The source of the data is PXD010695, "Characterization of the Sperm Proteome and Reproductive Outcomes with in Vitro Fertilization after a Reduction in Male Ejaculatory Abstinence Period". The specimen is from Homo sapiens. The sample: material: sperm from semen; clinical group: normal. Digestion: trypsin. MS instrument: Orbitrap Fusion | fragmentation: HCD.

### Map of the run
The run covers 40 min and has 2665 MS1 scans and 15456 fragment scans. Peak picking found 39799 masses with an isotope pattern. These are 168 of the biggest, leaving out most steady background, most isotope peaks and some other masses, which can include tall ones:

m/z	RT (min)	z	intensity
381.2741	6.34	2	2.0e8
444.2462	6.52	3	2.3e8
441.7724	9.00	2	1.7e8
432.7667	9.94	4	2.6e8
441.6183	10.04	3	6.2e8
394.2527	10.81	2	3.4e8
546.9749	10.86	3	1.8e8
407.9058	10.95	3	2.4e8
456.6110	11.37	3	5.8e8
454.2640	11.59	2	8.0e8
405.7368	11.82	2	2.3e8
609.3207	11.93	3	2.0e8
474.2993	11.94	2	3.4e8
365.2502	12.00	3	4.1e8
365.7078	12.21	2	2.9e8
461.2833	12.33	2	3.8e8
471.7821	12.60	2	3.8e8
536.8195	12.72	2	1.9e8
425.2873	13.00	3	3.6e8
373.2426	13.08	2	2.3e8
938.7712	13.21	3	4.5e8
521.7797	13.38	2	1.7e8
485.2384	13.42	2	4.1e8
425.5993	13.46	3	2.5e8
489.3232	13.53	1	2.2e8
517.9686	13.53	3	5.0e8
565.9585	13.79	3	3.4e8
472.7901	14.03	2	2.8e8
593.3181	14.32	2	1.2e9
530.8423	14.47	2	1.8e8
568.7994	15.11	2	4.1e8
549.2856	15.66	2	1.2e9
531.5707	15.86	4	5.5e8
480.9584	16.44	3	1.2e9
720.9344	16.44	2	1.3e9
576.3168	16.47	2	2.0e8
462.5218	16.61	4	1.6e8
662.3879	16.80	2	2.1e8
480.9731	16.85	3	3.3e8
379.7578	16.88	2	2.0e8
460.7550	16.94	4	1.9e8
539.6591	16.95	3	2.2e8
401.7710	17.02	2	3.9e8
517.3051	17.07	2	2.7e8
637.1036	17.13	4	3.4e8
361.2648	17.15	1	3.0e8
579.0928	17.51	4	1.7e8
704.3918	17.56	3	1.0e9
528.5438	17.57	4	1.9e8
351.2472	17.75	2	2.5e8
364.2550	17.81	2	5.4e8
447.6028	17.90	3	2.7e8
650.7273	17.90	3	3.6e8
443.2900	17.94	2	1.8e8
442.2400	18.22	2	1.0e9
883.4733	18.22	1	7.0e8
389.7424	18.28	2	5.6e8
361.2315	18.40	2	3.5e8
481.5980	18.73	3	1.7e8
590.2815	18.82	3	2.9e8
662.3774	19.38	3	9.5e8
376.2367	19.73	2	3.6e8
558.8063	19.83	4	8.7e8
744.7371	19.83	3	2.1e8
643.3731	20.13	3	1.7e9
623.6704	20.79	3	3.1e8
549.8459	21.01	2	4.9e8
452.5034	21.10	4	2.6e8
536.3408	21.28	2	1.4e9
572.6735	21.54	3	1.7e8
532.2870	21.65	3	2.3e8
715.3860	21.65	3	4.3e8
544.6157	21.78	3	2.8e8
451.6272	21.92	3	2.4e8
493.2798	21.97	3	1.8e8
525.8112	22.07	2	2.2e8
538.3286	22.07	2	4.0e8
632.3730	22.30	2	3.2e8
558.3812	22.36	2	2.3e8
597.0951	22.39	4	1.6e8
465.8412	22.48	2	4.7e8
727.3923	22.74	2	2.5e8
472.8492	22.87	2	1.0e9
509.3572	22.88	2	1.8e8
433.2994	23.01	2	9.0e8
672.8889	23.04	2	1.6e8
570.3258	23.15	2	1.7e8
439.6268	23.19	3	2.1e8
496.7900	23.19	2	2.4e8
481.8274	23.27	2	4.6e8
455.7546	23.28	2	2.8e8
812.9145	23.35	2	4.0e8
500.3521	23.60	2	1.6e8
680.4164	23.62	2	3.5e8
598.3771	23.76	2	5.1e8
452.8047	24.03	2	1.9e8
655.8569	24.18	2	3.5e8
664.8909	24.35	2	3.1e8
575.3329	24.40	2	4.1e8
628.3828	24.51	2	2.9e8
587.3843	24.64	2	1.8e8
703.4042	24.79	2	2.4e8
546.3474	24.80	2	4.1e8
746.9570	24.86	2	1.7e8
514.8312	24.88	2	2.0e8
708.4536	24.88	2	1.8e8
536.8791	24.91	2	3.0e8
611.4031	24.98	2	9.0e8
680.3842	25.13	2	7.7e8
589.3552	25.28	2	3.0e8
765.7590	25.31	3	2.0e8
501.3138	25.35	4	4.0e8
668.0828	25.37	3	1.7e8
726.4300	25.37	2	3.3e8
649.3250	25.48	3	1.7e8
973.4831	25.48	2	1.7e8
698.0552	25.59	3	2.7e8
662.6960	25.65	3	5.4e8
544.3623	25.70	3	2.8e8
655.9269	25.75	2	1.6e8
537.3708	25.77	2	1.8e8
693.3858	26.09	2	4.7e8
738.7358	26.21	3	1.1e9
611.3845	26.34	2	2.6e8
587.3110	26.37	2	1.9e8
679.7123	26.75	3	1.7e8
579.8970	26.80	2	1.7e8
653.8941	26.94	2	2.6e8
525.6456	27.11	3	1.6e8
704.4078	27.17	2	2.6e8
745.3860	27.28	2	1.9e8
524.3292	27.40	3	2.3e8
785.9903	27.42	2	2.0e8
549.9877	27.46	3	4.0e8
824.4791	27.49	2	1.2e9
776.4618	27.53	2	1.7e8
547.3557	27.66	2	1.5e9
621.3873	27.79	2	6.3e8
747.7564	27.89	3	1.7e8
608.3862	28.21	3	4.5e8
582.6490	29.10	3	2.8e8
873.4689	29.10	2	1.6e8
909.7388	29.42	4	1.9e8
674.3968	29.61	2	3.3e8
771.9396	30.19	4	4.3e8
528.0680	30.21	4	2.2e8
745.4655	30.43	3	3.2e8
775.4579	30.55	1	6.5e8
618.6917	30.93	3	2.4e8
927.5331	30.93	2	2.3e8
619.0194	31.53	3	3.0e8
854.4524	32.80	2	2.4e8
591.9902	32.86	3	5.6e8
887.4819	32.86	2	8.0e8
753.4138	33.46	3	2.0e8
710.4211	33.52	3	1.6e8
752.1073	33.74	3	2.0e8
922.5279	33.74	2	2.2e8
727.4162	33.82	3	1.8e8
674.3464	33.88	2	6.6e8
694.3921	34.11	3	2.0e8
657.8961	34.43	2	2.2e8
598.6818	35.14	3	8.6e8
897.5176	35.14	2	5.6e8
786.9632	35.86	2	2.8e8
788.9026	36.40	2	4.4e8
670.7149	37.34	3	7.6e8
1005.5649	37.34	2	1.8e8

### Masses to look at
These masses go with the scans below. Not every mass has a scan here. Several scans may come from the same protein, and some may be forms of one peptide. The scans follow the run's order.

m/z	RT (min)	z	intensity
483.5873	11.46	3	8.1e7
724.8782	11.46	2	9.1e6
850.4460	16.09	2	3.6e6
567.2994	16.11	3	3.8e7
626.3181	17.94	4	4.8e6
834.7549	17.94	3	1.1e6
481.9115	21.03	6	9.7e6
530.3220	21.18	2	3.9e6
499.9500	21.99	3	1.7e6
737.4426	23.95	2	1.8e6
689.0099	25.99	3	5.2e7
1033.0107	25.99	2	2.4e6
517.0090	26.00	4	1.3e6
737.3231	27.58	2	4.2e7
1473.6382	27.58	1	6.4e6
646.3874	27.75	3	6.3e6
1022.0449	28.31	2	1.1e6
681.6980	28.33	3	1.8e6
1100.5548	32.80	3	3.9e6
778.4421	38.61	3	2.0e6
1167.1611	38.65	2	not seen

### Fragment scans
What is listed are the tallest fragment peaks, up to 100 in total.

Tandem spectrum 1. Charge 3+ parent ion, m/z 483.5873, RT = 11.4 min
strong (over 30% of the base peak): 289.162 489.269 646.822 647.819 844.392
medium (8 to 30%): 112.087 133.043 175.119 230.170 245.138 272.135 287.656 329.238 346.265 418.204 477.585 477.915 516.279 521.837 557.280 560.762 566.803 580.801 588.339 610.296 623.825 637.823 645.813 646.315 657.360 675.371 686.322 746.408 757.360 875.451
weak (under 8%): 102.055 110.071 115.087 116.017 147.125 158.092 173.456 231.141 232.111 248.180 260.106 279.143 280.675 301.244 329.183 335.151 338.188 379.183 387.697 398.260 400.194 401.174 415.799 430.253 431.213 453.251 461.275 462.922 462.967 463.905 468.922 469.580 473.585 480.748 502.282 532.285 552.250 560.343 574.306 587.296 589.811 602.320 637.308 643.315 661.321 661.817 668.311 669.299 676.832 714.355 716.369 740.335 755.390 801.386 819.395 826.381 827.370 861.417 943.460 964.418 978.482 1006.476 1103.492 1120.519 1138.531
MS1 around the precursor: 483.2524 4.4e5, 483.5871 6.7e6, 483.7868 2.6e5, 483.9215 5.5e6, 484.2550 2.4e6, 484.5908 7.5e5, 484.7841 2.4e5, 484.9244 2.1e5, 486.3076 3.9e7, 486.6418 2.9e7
Interpreted peaks: E immonium (102.06); R-NH3 immonium (112.09); C(cam) immonium (133.04); y(1)-NH3 (158.09); y(1) (175.12); whole tag (230.17); internal-C[+57.0215]V-CO (232.11); internal-C[+57.0215]V (260.11); y(2)-NH3 (272.14); y(4)-NH3^2+ (279.14); y(4)^2+ (287.66); y(2) (289.16); a(1) (301.24); b(1) (329.24); y(6)-NH3^2+ (379.18); y(6)^2+ (387.70); y(3)-H2O (400.19); y(3)-NH3 (401.17); y(3) (418.20); y(7)^2+ (431.21); a(2) (461.28); p-H2O^3+ (477.59); p-NH3^3+ (477.92); y(8)^2+ (480.75); b(2) (489.27); b(7)^2+ (516.28); y(9)-NH3^2+ (552.25); y(4)-NH3 (557.28); a(3) (560.34); y(9)^2+ (560.76); y(4) (574.31); b(8)^2+ (580.80); b(3) (588.34); b(9)^2+ (637.82); b(4)-H2O (657.36); b(4) (675.37); y(5)-NH3 (686.32); b(5) (746.41); y(6)-NH3 (757.36); y(7)-NH3 (844.39); y(7) (861.42); b(6) (875.45); y(8)-NH3 (943.46); y(9)-NH3 (1103.49); y(9) (1120.52)
Hits: {"[+229.1629]-VC[+57.0215]VSAERENR": 0.99}

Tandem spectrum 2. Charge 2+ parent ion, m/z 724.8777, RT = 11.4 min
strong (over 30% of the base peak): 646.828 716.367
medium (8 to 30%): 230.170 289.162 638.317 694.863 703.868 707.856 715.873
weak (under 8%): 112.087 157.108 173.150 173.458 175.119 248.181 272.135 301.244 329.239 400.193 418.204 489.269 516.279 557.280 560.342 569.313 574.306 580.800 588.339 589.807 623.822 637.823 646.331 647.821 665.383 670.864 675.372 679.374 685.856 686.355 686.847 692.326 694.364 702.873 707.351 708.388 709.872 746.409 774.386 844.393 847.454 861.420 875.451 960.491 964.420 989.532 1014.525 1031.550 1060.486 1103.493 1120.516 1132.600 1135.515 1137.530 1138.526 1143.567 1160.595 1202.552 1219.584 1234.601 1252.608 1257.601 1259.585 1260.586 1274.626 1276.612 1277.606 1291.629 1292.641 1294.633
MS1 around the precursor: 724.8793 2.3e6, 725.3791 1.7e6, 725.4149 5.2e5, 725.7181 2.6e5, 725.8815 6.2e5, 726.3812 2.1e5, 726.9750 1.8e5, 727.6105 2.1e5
Same neutral mass as scan 1, at another charge and at about the same time. Shared peaks include that scan's b(8)^2+, b(9)^2+, y(1), y(2), y(3), y(4), y(7) and y(9).
Interpreted peaks: R-NH3 immonium (112.09); y(1)-H2O (157.11); y(1) (175.12); whole tag (230.17); y(2)-NH3 (272.14); y(2) (289.16); a(1) (301.24); b(1) (329.24); y(3)-H2O (400.19); y(3) (418.20); b(2) (489.27); b(7)^2+ (516.28); y(4)-NH3 (557.28); a(3) (560.34); y(4) (574.31); b(8)^2+ (580.80); b(3) (588.34); b(9)^2+ (637.82); b(4) (675.37); p-H2O^2+ (715.87); p-NH3^2+ (716.37); b(5) (746.41); y(6) (774.39); y(7)-NH3 (844.39); a(6) (847.45); y(7) (861.42); b(6) (875.45); y(8) (960.49); b(7)-NH3 (1014.53); b(7) (1031.55); y(9)-NH3 (1103.49); y(9) (1120.52); a(8) (1132.60); b(8)-NH3 (1143.57); b(8) (1160.60); b(9)-NH3 (1257.60); b(9) (1274.63)
Hits: {"[+229.1629]-VC[+57.0215]VSAERENR": 0.99}

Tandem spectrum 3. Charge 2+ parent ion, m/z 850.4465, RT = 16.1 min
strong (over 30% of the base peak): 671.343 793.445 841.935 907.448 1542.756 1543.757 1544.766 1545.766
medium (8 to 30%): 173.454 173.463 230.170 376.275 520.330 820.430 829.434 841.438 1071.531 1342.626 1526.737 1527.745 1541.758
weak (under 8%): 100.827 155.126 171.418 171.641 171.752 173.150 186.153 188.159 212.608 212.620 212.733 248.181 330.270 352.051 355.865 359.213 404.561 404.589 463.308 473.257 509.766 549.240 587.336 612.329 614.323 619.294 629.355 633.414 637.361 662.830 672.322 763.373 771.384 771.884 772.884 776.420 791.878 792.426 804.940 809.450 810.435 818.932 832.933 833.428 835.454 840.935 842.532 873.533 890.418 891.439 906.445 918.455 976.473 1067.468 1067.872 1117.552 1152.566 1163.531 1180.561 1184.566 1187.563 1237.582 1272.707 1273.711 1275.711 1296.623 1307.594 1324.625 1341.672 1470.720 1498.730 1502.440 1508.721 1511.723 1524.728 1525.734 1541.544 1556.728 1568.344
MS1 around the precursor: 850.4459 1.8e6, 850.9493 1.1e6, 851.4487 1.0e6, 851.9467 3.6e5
Interpreted peaks: whole tag (230.17); b(1) (359.21); y(1) (376.28); y(2) (463.31); b(2) (473.26); y(3) (520.33); internal-NRYD (549.24); b(3)-NH3 (612.33); y(8)^2+ (614.32); b(8)^2+ (619.29); b(3) (629.36); y(4) (633.41); y(9)-NH3^2+ (662.83); y(9)^2+ (671.34); y(5)-NH3 (776.42); b(4) (792.43); y(5) (793.45); p-H2O^2+ (841.44); p-NH3^2+ (841.94); b(5)-NH3 (890.42); y(6)-NH3 (891.44); b(5) (907.45); b(6) (1067.47); y(7) (1071.53); a(7) (1152.57); b(7)-NH3 (1163.53); b(7) (1180.56); b(8) (1237.58); a(9) (1296.62); b(9)-NH3 (1307.59); b(9) (1324.63); y(9) (1341.67)
Hits: {"[+229.1629]-ENRYDC[+57.0215]LGSK[+229.1629]": 0.99}

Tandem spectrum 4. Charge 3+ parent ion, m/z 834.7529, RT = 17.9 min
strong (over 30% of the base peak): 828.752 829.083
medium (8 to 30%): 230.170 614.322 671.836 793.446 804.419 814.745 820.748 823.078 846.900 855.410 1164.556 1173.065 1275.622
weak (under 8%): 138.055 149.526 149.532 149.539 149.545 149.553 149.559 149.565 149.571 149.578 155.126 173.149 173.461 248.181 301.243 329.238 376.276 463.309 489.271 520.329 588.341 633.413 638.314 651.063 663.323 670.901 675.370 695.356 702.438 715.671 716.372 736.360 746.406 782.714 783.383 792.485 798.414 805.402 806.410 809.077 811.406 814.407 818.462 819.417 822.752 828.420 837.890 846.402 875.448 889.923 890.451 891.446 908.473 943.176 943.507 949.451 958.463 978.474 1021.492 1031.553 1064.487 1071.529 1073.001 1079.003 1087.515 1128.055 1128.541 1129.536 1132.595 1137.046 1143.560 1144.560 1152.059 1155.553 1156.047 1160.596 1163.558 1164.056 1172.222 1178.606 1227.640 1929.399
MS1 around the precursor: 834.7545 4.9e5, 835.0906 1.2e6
Against scan 3, the neutral mass is about 802.36 Da heavier. Recurring here: that scan's y(1), y(2), y(3), y(4), y(5), y(7) and y(8)^2+. Moved by the same mass: that scan's b(2) to 1275.62 (b(9) here).
Interpreted peaks: whole tag (230.17); a(1) (301.24); b(1) (329.24); y(1) (376.28); y(2) (463.31); b(2) (489.27); y(3) (520.33); b(3) (588.34); y(8)^2+ (614.32); y(4) (633.41); b(9)^2+ (638.31); y(9)-NH3^2+ (663.32); y(9)^2+ (671.84); b(4) (675.37); b(10)^2+ (716.37); y(10)^2+ (736.36); b(5) (746.41); y(5) (793.45); y(11)-H2O^2+ (805.40); y(11)^2+ (814.41); p-H2O^3+ (828.75); p-NH3^3+ (829.08); b(12)-H2O^2+ (846.40); b(12)-NH3^2+ (846.90); b(12)^2+ (855.41); b(6) (875.45); y(6)-NH3 (891.45); y(6) (908.47); y(14)-NH3^2+ (949.45); b(7) (1031.55); y(7) (1071.53); y(16)-NH3^2+ (1079.00); y(16)^2+ (1087.52); a(8) (1132.60); b(8)-NH3 (1143.56); b(8)-NH3 isotope (1144.56); b(8) (1160.60); y(8) (1227.64); b(9) (1275.62)
Hits: {"[+229.1629]-VC[+57.0215]VSAEREN[+0.9840]RYDC[+57.0215]LGSK[+229.1629]": 0.99}

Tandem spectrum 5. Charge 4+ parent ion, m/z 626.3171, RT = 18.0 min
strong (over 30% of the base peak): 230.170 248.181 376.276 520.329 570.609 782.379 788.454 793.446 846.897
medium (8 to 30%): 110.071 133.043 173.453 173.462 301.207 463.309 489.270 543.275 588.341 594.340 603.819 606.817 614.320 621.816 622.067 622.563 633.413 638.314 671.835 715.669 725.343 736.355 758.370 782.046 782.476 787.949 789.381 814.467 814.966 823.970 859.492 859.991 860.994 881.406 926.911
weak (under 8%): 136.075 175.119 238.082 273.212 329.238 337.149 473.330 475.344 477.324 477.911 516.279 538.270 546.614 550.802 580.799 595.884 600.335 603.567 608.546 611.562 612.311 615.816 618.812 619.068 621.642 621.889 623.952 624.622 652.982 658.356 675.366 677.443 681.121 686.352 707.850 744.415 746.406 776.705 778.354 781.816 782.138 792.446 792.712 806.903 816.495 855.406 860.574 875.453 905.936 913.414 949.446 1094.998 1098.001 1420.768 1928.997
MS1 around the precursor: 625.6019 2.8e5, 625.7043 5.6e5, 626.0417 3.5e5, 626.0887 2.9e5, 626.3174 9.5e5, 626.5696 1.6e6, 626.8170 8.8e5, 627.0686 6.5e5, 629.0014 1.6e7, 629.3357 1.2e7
The same neutral mass as scan 4, in a different charge state and at about the same time. Recurring here: scan 4's y(1), y(2), y(3), y(4), y(5), y(8)^2+, y(9)^2+ and y(10)^2+.
Interpreted peaks: C(cam) immonium (133.04); Y immonium (136.08); whole tag (230.17); b(1) (329.24); y(1) (376.28); y(2) (463.31); b(10)^3+ (477.91); b(2) (489.27); b(7)^2+ (516.28); y(3) (520.33); y(11)^3+ (543.28); b(12)^3+ (570.61); b(8)^2+ (580.80); b(3) (588.34); y(8)^2+ (614.32); p-H2O^4+ (621.82); p-NH3^4+ (622.07); b(13)^3+ (623.95); y(4) (633.41); b(9)^2+ (638.31); y(9)^2+ (671.84); b(4) (675.37); b(10)-NH3^2+ (707.85); y(16)^3+ (725.34); y(10)^2+ (736.36); b(5) (746.41); b(11)-NH3^2+ (789.38); y(5) (793.45); b(12)-NH3^2+ (846.90); b(12)^2+ (855.41); b(6) (875.45); y(13)-NH3^2+ (905.94); b(13)-NH3^2+ (926.91); y(14)-NH3^2+ (949.45)
Hits: {"[+229.1629]-VC[+57.0215]VSAEREN[+0.9840]RYDC[+57.0215]LGSK[+229.1629]": 0.99}

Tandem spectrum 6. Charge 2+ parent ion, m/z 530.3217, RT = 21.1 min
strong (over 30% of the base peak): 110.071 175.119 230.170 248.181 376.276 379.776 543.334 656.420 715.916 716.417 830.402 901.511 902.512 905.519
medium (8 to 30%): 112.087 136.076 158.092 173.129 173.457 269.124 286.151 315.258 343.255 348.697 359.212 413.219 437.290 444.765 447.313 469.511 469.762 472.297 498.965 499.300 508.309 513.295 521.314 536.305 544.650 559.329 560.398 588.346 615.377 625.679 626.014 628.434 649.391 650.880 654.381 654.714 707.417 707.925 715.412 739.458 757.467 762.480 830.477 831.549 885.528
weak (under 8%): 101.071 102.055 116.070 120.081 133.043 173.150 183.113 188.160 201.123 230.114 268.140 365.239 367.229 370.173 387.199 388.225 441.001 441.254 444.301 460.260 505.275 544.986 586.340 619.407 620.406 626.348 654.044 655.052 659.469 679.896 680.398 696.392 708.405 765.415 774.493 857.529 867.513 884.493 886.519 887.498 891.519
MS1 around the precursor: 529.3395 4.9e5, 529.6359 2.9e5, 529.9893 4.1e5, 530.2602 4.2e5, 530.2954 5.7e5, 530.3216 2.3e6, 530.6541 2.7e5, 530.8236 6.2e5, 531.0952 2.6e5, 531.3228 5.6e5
Interpreted peaks: Q immonium (101.07); E immonium (102.06); R-NH3 immonium (112.09); y(1)-NH3 (158.09); y(1) (175.12); whole tag (230.17); y(2)-NH3 (286.15); a(1) (315.26); b(1) (343.26); y(3)-NH3 (387.20); a(2) (444.30); b(2) (472.30); y(4)-H2O (499.30); p-H2O^2+ (521.31); b(3) (543.33); y(5) (588.35); b(4) (656.42); b(5)-H2O (739.46); b(5) (757.47); a(6) (857.53); b(6)-H2O (867.51); b(6) (885.53)
Hits: {"[+229.1629]-LEALTQR": 0.90, "[+229.1629]-ELATLQR": 0.05}

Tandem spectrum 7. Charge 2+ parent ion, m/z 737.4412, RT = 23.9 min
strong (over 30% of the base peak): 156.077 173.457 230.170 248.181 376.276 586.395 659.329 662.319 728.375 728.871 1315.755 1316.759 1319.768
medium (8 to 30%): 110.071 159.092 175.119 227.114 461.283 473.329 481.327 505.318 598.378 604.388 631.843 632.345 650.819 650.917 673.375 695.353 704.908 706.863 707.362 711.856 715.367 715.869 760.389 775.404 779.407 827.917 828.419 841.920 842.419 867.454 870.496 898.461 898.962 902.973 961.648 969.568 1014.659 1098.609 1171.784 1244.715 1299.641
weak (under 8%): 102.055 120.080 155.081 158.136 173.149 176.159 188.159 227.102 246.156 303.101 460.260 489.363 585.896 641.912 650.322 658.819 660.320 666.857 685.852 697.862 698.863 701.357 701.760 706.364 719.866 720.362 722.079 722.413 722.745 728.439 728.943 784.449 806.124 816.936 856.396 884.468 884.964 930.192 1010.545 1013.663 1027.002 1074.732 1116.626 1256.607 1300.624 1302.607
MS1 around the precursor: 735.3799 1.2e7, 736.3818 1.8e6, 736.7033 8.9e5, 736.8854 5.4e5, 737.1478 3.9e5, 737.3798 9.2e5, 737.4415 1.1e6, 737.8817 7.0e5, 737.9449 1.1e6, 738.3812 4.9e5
Interpreted peaks: E immonium (102.06); whole tag (230.17); b(2) (303.10); y(1) (376.28); y(4)^2+ (481.33); y(2) (505.32); y(6)^2+ (586.40); y(3) (604.39); y(7)-H2O^2+ (641.91); y(7)^2+ (650.92); p-H2O^2+ (728.44); p-H2O^2+ isotope (728.94); b(5) (870.50); y(4) (961.65); b(6) (969.57); y(5) (1074.73); b(7) (1098.61); y(6) (1171.78)
Hits: {"[+42.0106]-MEPLK[+229.1629]VEK[+229.1629]": 0.99}

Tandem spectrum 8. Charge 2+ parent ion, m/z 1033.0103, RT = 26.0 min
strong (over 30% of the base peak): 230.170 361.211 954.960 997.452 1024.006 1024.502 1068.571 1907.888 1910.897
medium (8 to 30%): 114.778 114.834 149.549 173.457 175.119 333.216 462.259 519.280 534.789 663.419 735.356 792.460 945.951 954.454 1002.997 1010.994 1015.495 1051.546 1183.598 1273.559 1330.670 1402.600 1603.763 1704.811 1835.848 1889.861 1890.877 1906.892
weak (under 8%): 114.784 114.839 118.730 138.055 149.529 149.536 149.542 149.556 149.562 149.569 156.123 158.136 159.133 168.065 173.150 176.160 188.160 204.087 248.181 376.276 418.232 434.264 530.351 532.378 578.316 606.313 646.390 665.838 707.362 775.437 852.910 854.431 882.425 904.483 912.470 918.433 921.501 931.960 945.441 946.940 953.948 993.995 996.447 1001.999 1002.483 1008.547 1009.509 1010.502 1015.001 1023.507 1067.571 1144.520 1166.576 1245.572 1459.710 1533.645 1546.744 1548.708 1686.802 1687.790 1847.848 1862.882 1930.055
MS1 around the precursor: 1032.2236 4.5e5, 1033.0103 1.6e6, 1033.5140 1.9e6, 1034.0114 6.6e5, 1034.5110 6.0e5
Interpreted peaks: y(1) (175.12); whole tag (230.17); a(1) (333.22); b(1) (361.21); a(2) (434.26); b(2) (462.26); b(3) (519.28); y(2) (532.38); y(6)^2+ (534.79); a(4) (578.32); b(4) (606.31); y(3)-NH3 (646.39); y(3) (663.42); y(8)^2+ (665.84); a(5) (707.36); b(5) (735.36); y(4)-NH3 (775.44); y(4) (792.46); y(12)^2+ (852.91); a(6) (854.43); b(6) (882.43); y(5)-NH3 (904.48); y(5) (921.50); b(12)^2+ (945.95); b(7) (997.45); p-H2O^2+ (1024.01); p-NH3^2+ (1024.50); y(6)-NH3 (1051.55); y(6) (1068.57); b(8) (1144.52); y(7)-NH3 (1166.58); y(7) (1183.60); a(9) (1245.57); b(9) (1273.56); y(8) (1330.67); b(10) (1402.60); y(9) (1459.71); b(11) (1533.65); y(10) (1546.74); y(11) (1603.76); y(12)-H2O (1686.80); y(12)-NH3 (1687.79); y(12) (1704.81)
Hits: {"[+229.1629]-MTGSEFDFEEMK[+229.1629]R": 0.99}

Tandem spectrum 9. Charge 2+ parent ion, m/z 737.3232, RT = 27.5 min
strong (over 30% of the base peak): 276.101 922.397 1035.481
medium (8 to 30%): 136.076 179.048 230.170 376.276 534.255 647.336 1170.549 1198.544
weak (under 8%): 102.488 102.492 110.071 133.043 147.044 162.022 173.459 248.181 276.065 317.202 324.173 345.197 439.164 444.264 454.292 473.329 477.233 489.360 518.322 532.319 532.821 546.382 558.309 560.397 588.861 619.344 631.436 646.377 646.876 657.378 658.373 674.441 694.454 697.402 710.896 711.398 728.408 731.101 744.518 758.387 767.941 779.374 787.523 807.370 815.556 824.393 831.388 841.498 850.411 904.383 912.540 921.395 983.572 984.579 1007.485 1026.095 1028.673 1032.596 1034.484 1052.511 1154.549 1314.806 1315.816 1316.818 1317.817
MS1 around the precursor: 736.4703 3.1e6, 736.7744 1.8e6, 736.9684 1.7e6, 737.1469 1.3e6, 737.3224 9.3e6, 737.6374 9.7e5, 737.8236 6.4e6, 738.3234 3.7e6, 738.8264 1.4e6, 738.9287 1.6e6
Interpreted peaks: C(cam) immonium (133.04); Y immonium (136.08); y(1) (179.05); whole tag (230.17); internal-C[+57.0215]D (276.07); y(2) (276.10); b(1) (317.20); y(3) (439.16); b(2) (477.23); b(3) (534.26); a(4) (619.34); b(4) (647.34); a(5) (779.37); b(5) (807.37); b(6)-H2O (904.38); b(6) (922.40); a(7) (1007.49); b(7) (1035.48); a(8) (1170.55); b(8) (1198.54)
Hits: {"[+229.1629]-SC[+57.0215]GLC[+57.0215]DLYPC[+57.0215]": 0.99}

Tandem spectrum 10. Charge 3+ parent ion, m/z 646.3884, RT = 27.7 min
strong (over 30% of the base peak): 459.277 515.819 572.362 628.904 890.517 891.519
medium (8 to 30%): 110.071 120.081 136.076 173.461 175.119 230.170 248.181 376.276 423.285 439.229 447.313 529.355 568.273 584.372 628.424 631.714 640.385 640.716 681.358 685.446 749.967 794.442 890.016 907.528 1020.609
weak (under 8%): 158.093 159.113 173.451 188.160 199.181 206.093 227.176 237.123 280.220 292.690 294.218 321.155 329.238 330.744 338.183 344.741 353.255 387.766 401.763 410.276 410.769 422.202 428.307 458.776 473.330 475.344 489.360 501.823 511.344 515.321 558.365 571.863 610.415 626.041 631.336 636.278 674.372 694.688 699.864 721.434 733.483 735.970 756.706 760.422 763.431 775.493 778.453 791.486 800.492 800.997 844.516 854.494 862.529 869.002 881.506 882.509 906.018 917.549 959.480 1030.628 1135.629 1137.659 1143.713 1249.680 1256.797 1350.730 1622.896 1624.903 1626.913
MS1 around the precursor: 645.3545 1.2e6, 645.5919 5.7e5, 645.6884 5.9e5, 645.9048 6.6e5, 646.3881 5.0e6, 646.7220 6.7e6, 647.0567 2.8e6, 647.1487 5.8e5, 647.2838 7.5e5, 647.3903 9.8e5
Interpreted peaks: Y immonium (136.08); y(1)-NH3 (158.09); y(1) (175.12); internal-LL-CO (199.18); internal-LL (227.18); whole tag (230.17); b(1)^2+ (294.22); y(2)-NH3 (321.16); y(2) (338.18); b(2)^2+ (344.74); b(3)^2+ (401.76); y(3)-NH3 (422.20); y(3) (439.23); b(4)^2+ (459.28); b(5)^2+ (515.82); y(4) (568.27); b(6)^2+ (572.36); b(7)^2+ (628.90); p-H2O^3+ (640.39); p-NH3^3+ (640.72); y(5) (681.36); b(8)^2+ (685.45); b(9)^2+ (749.97); b(10)-H2O^2+ (791.49); y(6) (794.44); b(10)^2+ (800.49); b(10)^2+ isotope (801.00); y(7) (907.53); b(4) (917.55); y(8) (1020.61); b(5) (1030.63); y(9) (1135.63); b(6) (1143.71); y(10) (1249.68); b(7) (1256.80); y(11) (1350.73)
Hits: {"[+229.1629]-K[+229.1629]TNDLLLLETYR": 0.99}

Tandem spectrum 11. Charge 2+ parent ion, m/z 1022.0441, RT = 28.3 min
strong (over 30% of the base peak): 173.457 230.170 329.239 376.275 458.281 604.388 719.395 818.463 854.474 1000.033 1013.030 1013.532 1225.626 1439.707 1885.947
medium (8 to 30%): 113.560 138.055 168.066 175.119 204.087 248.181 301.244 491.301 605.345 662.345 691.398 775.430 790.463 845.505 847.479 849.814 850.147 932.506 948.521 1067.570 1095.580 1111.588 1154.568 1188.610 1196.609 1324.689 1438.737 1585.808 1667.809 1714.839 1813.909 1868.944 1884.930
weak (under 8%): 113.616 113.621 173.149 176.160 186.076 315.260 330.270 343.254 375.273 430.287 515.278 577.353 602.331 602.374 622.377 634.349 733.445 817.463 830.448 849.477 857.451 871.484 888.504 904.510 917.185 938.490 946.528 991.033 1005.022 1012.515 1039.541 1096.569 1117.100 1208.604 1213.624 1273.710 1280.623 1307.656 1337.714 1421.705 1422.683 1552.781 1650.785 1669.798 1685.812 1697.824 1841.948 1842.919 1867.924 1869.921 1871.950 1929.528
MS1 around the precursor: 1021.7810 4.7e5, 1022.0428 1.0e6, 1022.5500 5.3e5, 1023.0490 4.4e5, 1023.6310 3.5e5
Interpreted peaks: whole tag (230.17); a(1) (301.24); b(1) (329.24); y(1) (376.28); a(2) (430.29); b(2) (458.28); y(2) (491.30); a(3) (577.35); y(3) (604.39); b(3) (605.35); a(4) (691.40); b(4) (719.40); a(5) (790.46); b(5) (818.46); y(5)-NH3 (830.45); y(5) (847.48); a(6) (904.51); b(6) (932.51); y(6) (948.52); p-H2O^2+ (1013.03); p-NH3^2+ (1013.53); a(7) (1067.57); b(7) (1095.58); y(7) (1111.59); b(8) (1196.61); y(8)-NH3 (1208.60); y(8) (1225.63); b(9)-NH3 (1307.66); b(9) (1324.69); b(10)-H2O (1421.71); b(10)-NH3 (1422.68); y(10) (1438.74); b(10) (1439.71); b(11) (1552.78); y(11) (1585.81); b(12)-NH3 (1650.79); b(12) (1667.81); y(12)-NH3 (1697.82); y(12) (1714.84)
Hits: {"[+229.1629]-VEFNVNYTQDLDK[+229.1629]": 0.99}

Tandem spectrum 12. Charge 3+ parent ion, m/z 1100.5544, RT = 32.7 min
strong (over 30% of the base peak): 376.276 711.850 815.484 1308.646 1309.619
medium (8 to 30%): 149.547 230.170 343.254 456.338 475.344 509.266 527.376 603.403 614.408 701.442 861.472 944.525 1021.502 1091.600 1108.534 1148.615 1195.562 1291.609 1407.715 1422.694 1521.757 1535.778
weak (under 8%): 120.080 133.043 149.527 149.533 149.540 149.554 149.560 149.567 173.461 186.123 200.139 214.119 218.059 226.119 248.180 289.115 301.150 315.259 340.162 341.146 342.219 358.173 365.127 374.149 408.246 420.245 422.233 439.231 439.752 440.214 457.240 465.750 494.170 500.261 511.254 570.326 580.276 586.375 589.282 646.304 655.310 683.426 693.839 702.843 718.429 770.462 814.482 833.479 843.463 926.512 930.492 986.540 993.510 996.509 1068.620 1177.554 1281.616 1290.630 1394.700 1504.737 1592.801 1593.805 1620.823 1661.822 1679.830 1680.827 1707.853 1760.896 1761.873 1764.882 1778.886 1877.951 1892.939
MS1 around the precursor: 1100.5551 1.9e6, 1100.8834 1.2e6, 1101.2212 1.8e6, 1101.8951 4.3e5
Interpreted peaks: F immonium (120.08); C(cam) immonium (133.04); internal-VN-CO (186.12); internal-VN (214.12); internal-C[+57.0215]G (218.06); whole tag (230.17); internal-SSN (289.12); internal-SVN (301.15); a(1) (315.26); internal-PDQ (341.15); b(1) (343.25); internal-GSVN (358.17); internal-C[+57.0215]GF (365.13); internal-NVC[+57.0215] (374.15); y(1) (376.28); y(5)^2+ (408.25); internal-PDQV (440.21); b(2) (456.34); y(2) (475.34); internal-C[+57.0215]GFE (494.17); b(3) (527.38); y(3)-NH3 (586.38); y(3) (603.40); b(4) (614.41); b(5)-H2O (683.43); b(5) (701.44); y(4) (718.43); y(5) (815.48); a(6) (833.48); b(6)-H2O (843.46); b(6) (861.47); y(6)-H2O (926.51); y(6) (944.53); a(7) (993.51); b(7) (1021.50); y(7) (1091.60); b(8) (1108.53); y(8) (1148.62); b(9)-H2O (1177.55); b(9) (1195.56); a(10) (1281.62); y(9)-H2O (1290.63); b(10)-H2O (1291.61); y(9) (1308.65); b(10) (1309.62); a(11) (1394.70); y(10) (1407.72); b(11) (1422.69); y(11)-NH3 (1504.74); y(11) (1521.76); b(12) (1535.78); b(13) (1592.80); b(13) isotope (1593.81); y(12) (1620.82); b(14)-H2O (1661.82); b(14) (1679.83); b(14) isotope (1680.83); y(13) (1707.85); b(15)-H2O (1760.90); b(15)-NH3 (1761.87); y(14) (1764.88); b(15) (1778.89); y(15) (1877.95); b(16) (1892.94)
Hits: {"[+229.1629]-ILASSC[+57.0215]C[+57.0215]SSNILGSVNVC[+57.0215]GFEPDQVK[+229.1629]": 0.99}

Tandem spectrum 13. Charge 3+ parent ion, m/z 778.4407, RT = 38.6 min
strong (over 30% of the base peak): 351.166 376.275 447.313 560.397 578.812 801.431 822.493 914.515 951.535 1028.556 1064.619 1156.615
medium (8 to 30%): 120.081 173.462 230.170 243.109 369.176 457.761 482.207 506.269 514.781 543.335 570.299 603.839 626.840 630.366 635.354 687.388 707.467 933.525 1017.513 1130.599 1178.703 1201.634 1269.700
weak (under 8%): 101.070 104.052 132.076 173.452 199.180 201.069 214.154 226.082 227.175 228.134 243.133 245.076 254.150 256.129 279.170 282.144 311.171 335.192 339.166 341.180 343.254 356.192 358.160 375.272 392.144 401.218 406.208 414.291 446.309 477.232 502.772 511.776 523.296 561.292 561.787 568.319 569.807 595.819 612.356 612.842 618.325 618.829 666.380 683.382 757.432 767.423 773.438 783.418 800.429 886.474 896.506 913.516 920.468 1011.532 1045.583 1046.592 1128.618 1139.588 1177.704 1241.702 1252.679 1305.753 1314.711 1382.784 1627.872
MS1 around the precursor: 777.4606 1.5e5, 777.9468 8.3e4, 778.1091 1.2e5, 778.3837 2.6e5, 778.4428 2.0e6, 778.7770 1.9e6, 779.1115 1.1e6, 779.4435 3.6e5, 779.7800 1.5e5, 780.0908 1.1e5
Interpreted peaks: Q immonium (101.07); F immonium (120.08); internal-LI-CO (199.18); internal-LI (227.18); internal-NL (228.13); whole tag (230.17); internal-NQ (243.11); internal-IE (243.13); internal-ED (245.08); b(1) (343.25); internal-LNQ (356.19); internal-IED (358.16); y(1) (376.28); internal-EDF (392.14); b(2) (414.29); y(2) (447.31); b(3) (543.34); y(3) (560.40); b(4)-H2O (612.36); b(4) (630.37); b(5) (687.39); y(4) (707.47); a(6) (773.44); b(6)-H2O (783.42); b(6) (801.43); y(5) (822.49); b(7)-H2O (896.51); b(7) (914.52); y(6)-H2O (933.53); y(6) (951.54); b(8)-NH3 (1011.53); b(8) (1028.56); y(7) (1064.62); a(9) (1128.62); b(9)-NH3 (1139.59); b(9) (1156.62); y(8) (1177.70); y(8) isotope (1178.70); a(10) (1241.70); b(10)-NH3 (1252.68); b(10) (1269.70); y(9) (1305.75); b(11) (1382.78)
Hits: {"[+229.1629]-LAESGNLNQLIEDFLAK[+229.1629]": 0.99}

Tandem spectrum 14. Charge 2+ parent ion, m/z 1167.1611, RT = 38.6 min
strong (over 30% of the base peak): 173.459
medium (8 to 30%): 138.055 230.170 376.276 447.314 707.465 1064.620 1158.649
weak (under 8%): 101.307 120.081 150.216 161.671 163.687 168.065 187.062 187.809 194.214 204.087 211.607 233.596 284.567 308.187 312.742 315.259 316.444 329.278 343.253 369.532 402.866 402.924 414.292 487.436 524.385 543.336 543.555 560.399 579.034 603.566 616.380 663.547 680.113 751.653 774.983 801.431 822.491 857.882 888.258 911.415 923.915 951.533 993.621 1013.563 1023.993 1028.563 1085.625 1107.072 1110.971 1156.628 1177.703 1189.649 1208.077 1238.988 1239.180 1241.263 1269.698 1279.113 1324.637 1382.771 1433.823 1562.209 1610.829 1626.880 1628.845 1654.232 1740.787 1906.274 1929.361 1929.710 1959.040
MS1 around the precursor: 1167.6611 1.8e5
The same neutral mass as scan 13, at another charge and at about the same time. Recurring here: that scan's y(1), y(2), y(3), y(4), y(5), y(6), y(7) and y(8).
Interpreted peaks: F immonium (120.08); whole tag (230.17); a(1) (315.26); b(1) (343.25); y(1) (376.28); b(2) (414.29); y(2) (447.31); b(3) (543.34); y(3) (560.40); y(4) (707.47); b(6) (801.43); y(5) (822.49); y(6) (951.53); b(8) (1028.56); y(7) (1064.62); b(9) (1156.63); p-NH3^2+ (1158.65); y(8) (1177.70); b(10) (1269.70); b(11) (1382.77)
Hits: {"[+229.1629]-LAESGNLNQLIEDFLAK[+229.1629]": 0.99}

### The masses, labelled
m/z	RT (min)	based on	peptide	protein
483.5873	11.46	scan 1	[+229.1629]-VC[+57.0215]VSAERENR	ODF1
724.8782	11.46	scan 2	[+229.1629]-VC[+57.0215]VSAERENR	ODF1
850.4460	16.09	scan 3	[+229.1629]-ENRYDC[+57.0215]LGSK[+229.1629]	ODF1
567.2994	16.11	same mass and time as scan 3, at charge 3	[+229.1629]-ENRYDC[+57.0215]LGSK[+229.1629]	ODF1
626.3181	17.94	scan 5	[+229.1629]-VC[+57.0215]VSAEREN[+0.9840]RYDC[+57.0215]LGSK[+229.1629]	ODF1
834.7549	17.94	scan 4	[+229.1629]-VC[+57.0215]VSAEREN[+0.9840]RYDC[+57.0215]LGSK[+229.1629]	ODF1
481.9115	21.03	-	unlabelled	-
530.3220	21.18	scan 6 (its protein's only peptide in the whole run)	[+229.1629]-LEALTQR	LIMD1 (rests on one peptide)
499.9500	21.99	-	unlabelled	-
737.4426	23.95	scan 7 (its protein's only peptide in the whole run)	[+42.0106]-MEPLK[+229.1629]VEK[+229.1629]	SMYD3 (rests on one peptide)
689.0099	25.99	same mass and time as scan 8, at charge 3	[+229.1629]-MTGSEFDFEEMK[+229.1629]R	GDI2
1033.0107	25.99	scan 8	[+229.1629]-MTGSEFDFEEMK[+229.1629]R	GDI2
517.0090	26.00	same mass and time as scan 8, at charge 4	[+229.1629]-MTGSEFDFEEMK[+229.1629]R	GDI2
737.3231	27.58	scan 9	[+229.1629]-SC[+57.0215]GLC[+57.0215]DLYPC[+57.0215]	ODF1
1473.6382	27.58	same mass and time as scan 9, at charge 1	[+229.1629]-SC[+57.0215]GLC[+57.0215]DLYPC[+57.0215]	ODF1
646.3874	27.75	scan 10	[+229.1629]-K[+229.1629]TNDLLLLETYR	CCDC63
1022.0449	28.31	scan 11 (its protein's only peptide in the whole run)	[+229.1629]-VEFNVNYTQDLDK[+229.1629]	NIF3L1 (rests on one peptide)
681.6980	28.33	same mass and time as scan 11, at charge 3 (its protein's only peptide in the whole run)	[+229.1629]-VEFNVNYTQDLDK[+229.1629]	NIF3L1 (rests on one peptide)
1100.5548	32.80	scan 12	[+229.1629]-ILASSC[+57.0215]C[+57.0215]SSNILGSVNVC[+57.0215]GFEPDQVK[+229.1629]	ODF1
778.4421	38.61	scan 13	[+229.1629]-LAESGNLNQLIEDFLAK[+229.1629]	CCDC63
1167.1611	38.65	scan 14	[+229.1629]-LAESGNLNQLIEDFLAK[+229.1629]	CCDC63

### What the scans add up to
- Scans 1, 2, 3, 4, 5, 9 and 12: 5 peptides of Outer dense fiber protein 1 (ODF1, Q14990). These scans cover residues 64-73, 115-140 and 148-164 of its 250 residues.
- Scans 10, 13 and 14: 2 peptides of Coiled-coil domain-containing protein 63 (CCDC63, Q8NA47). These scans cover residues 313-329 and 453-464 of its 563 residues.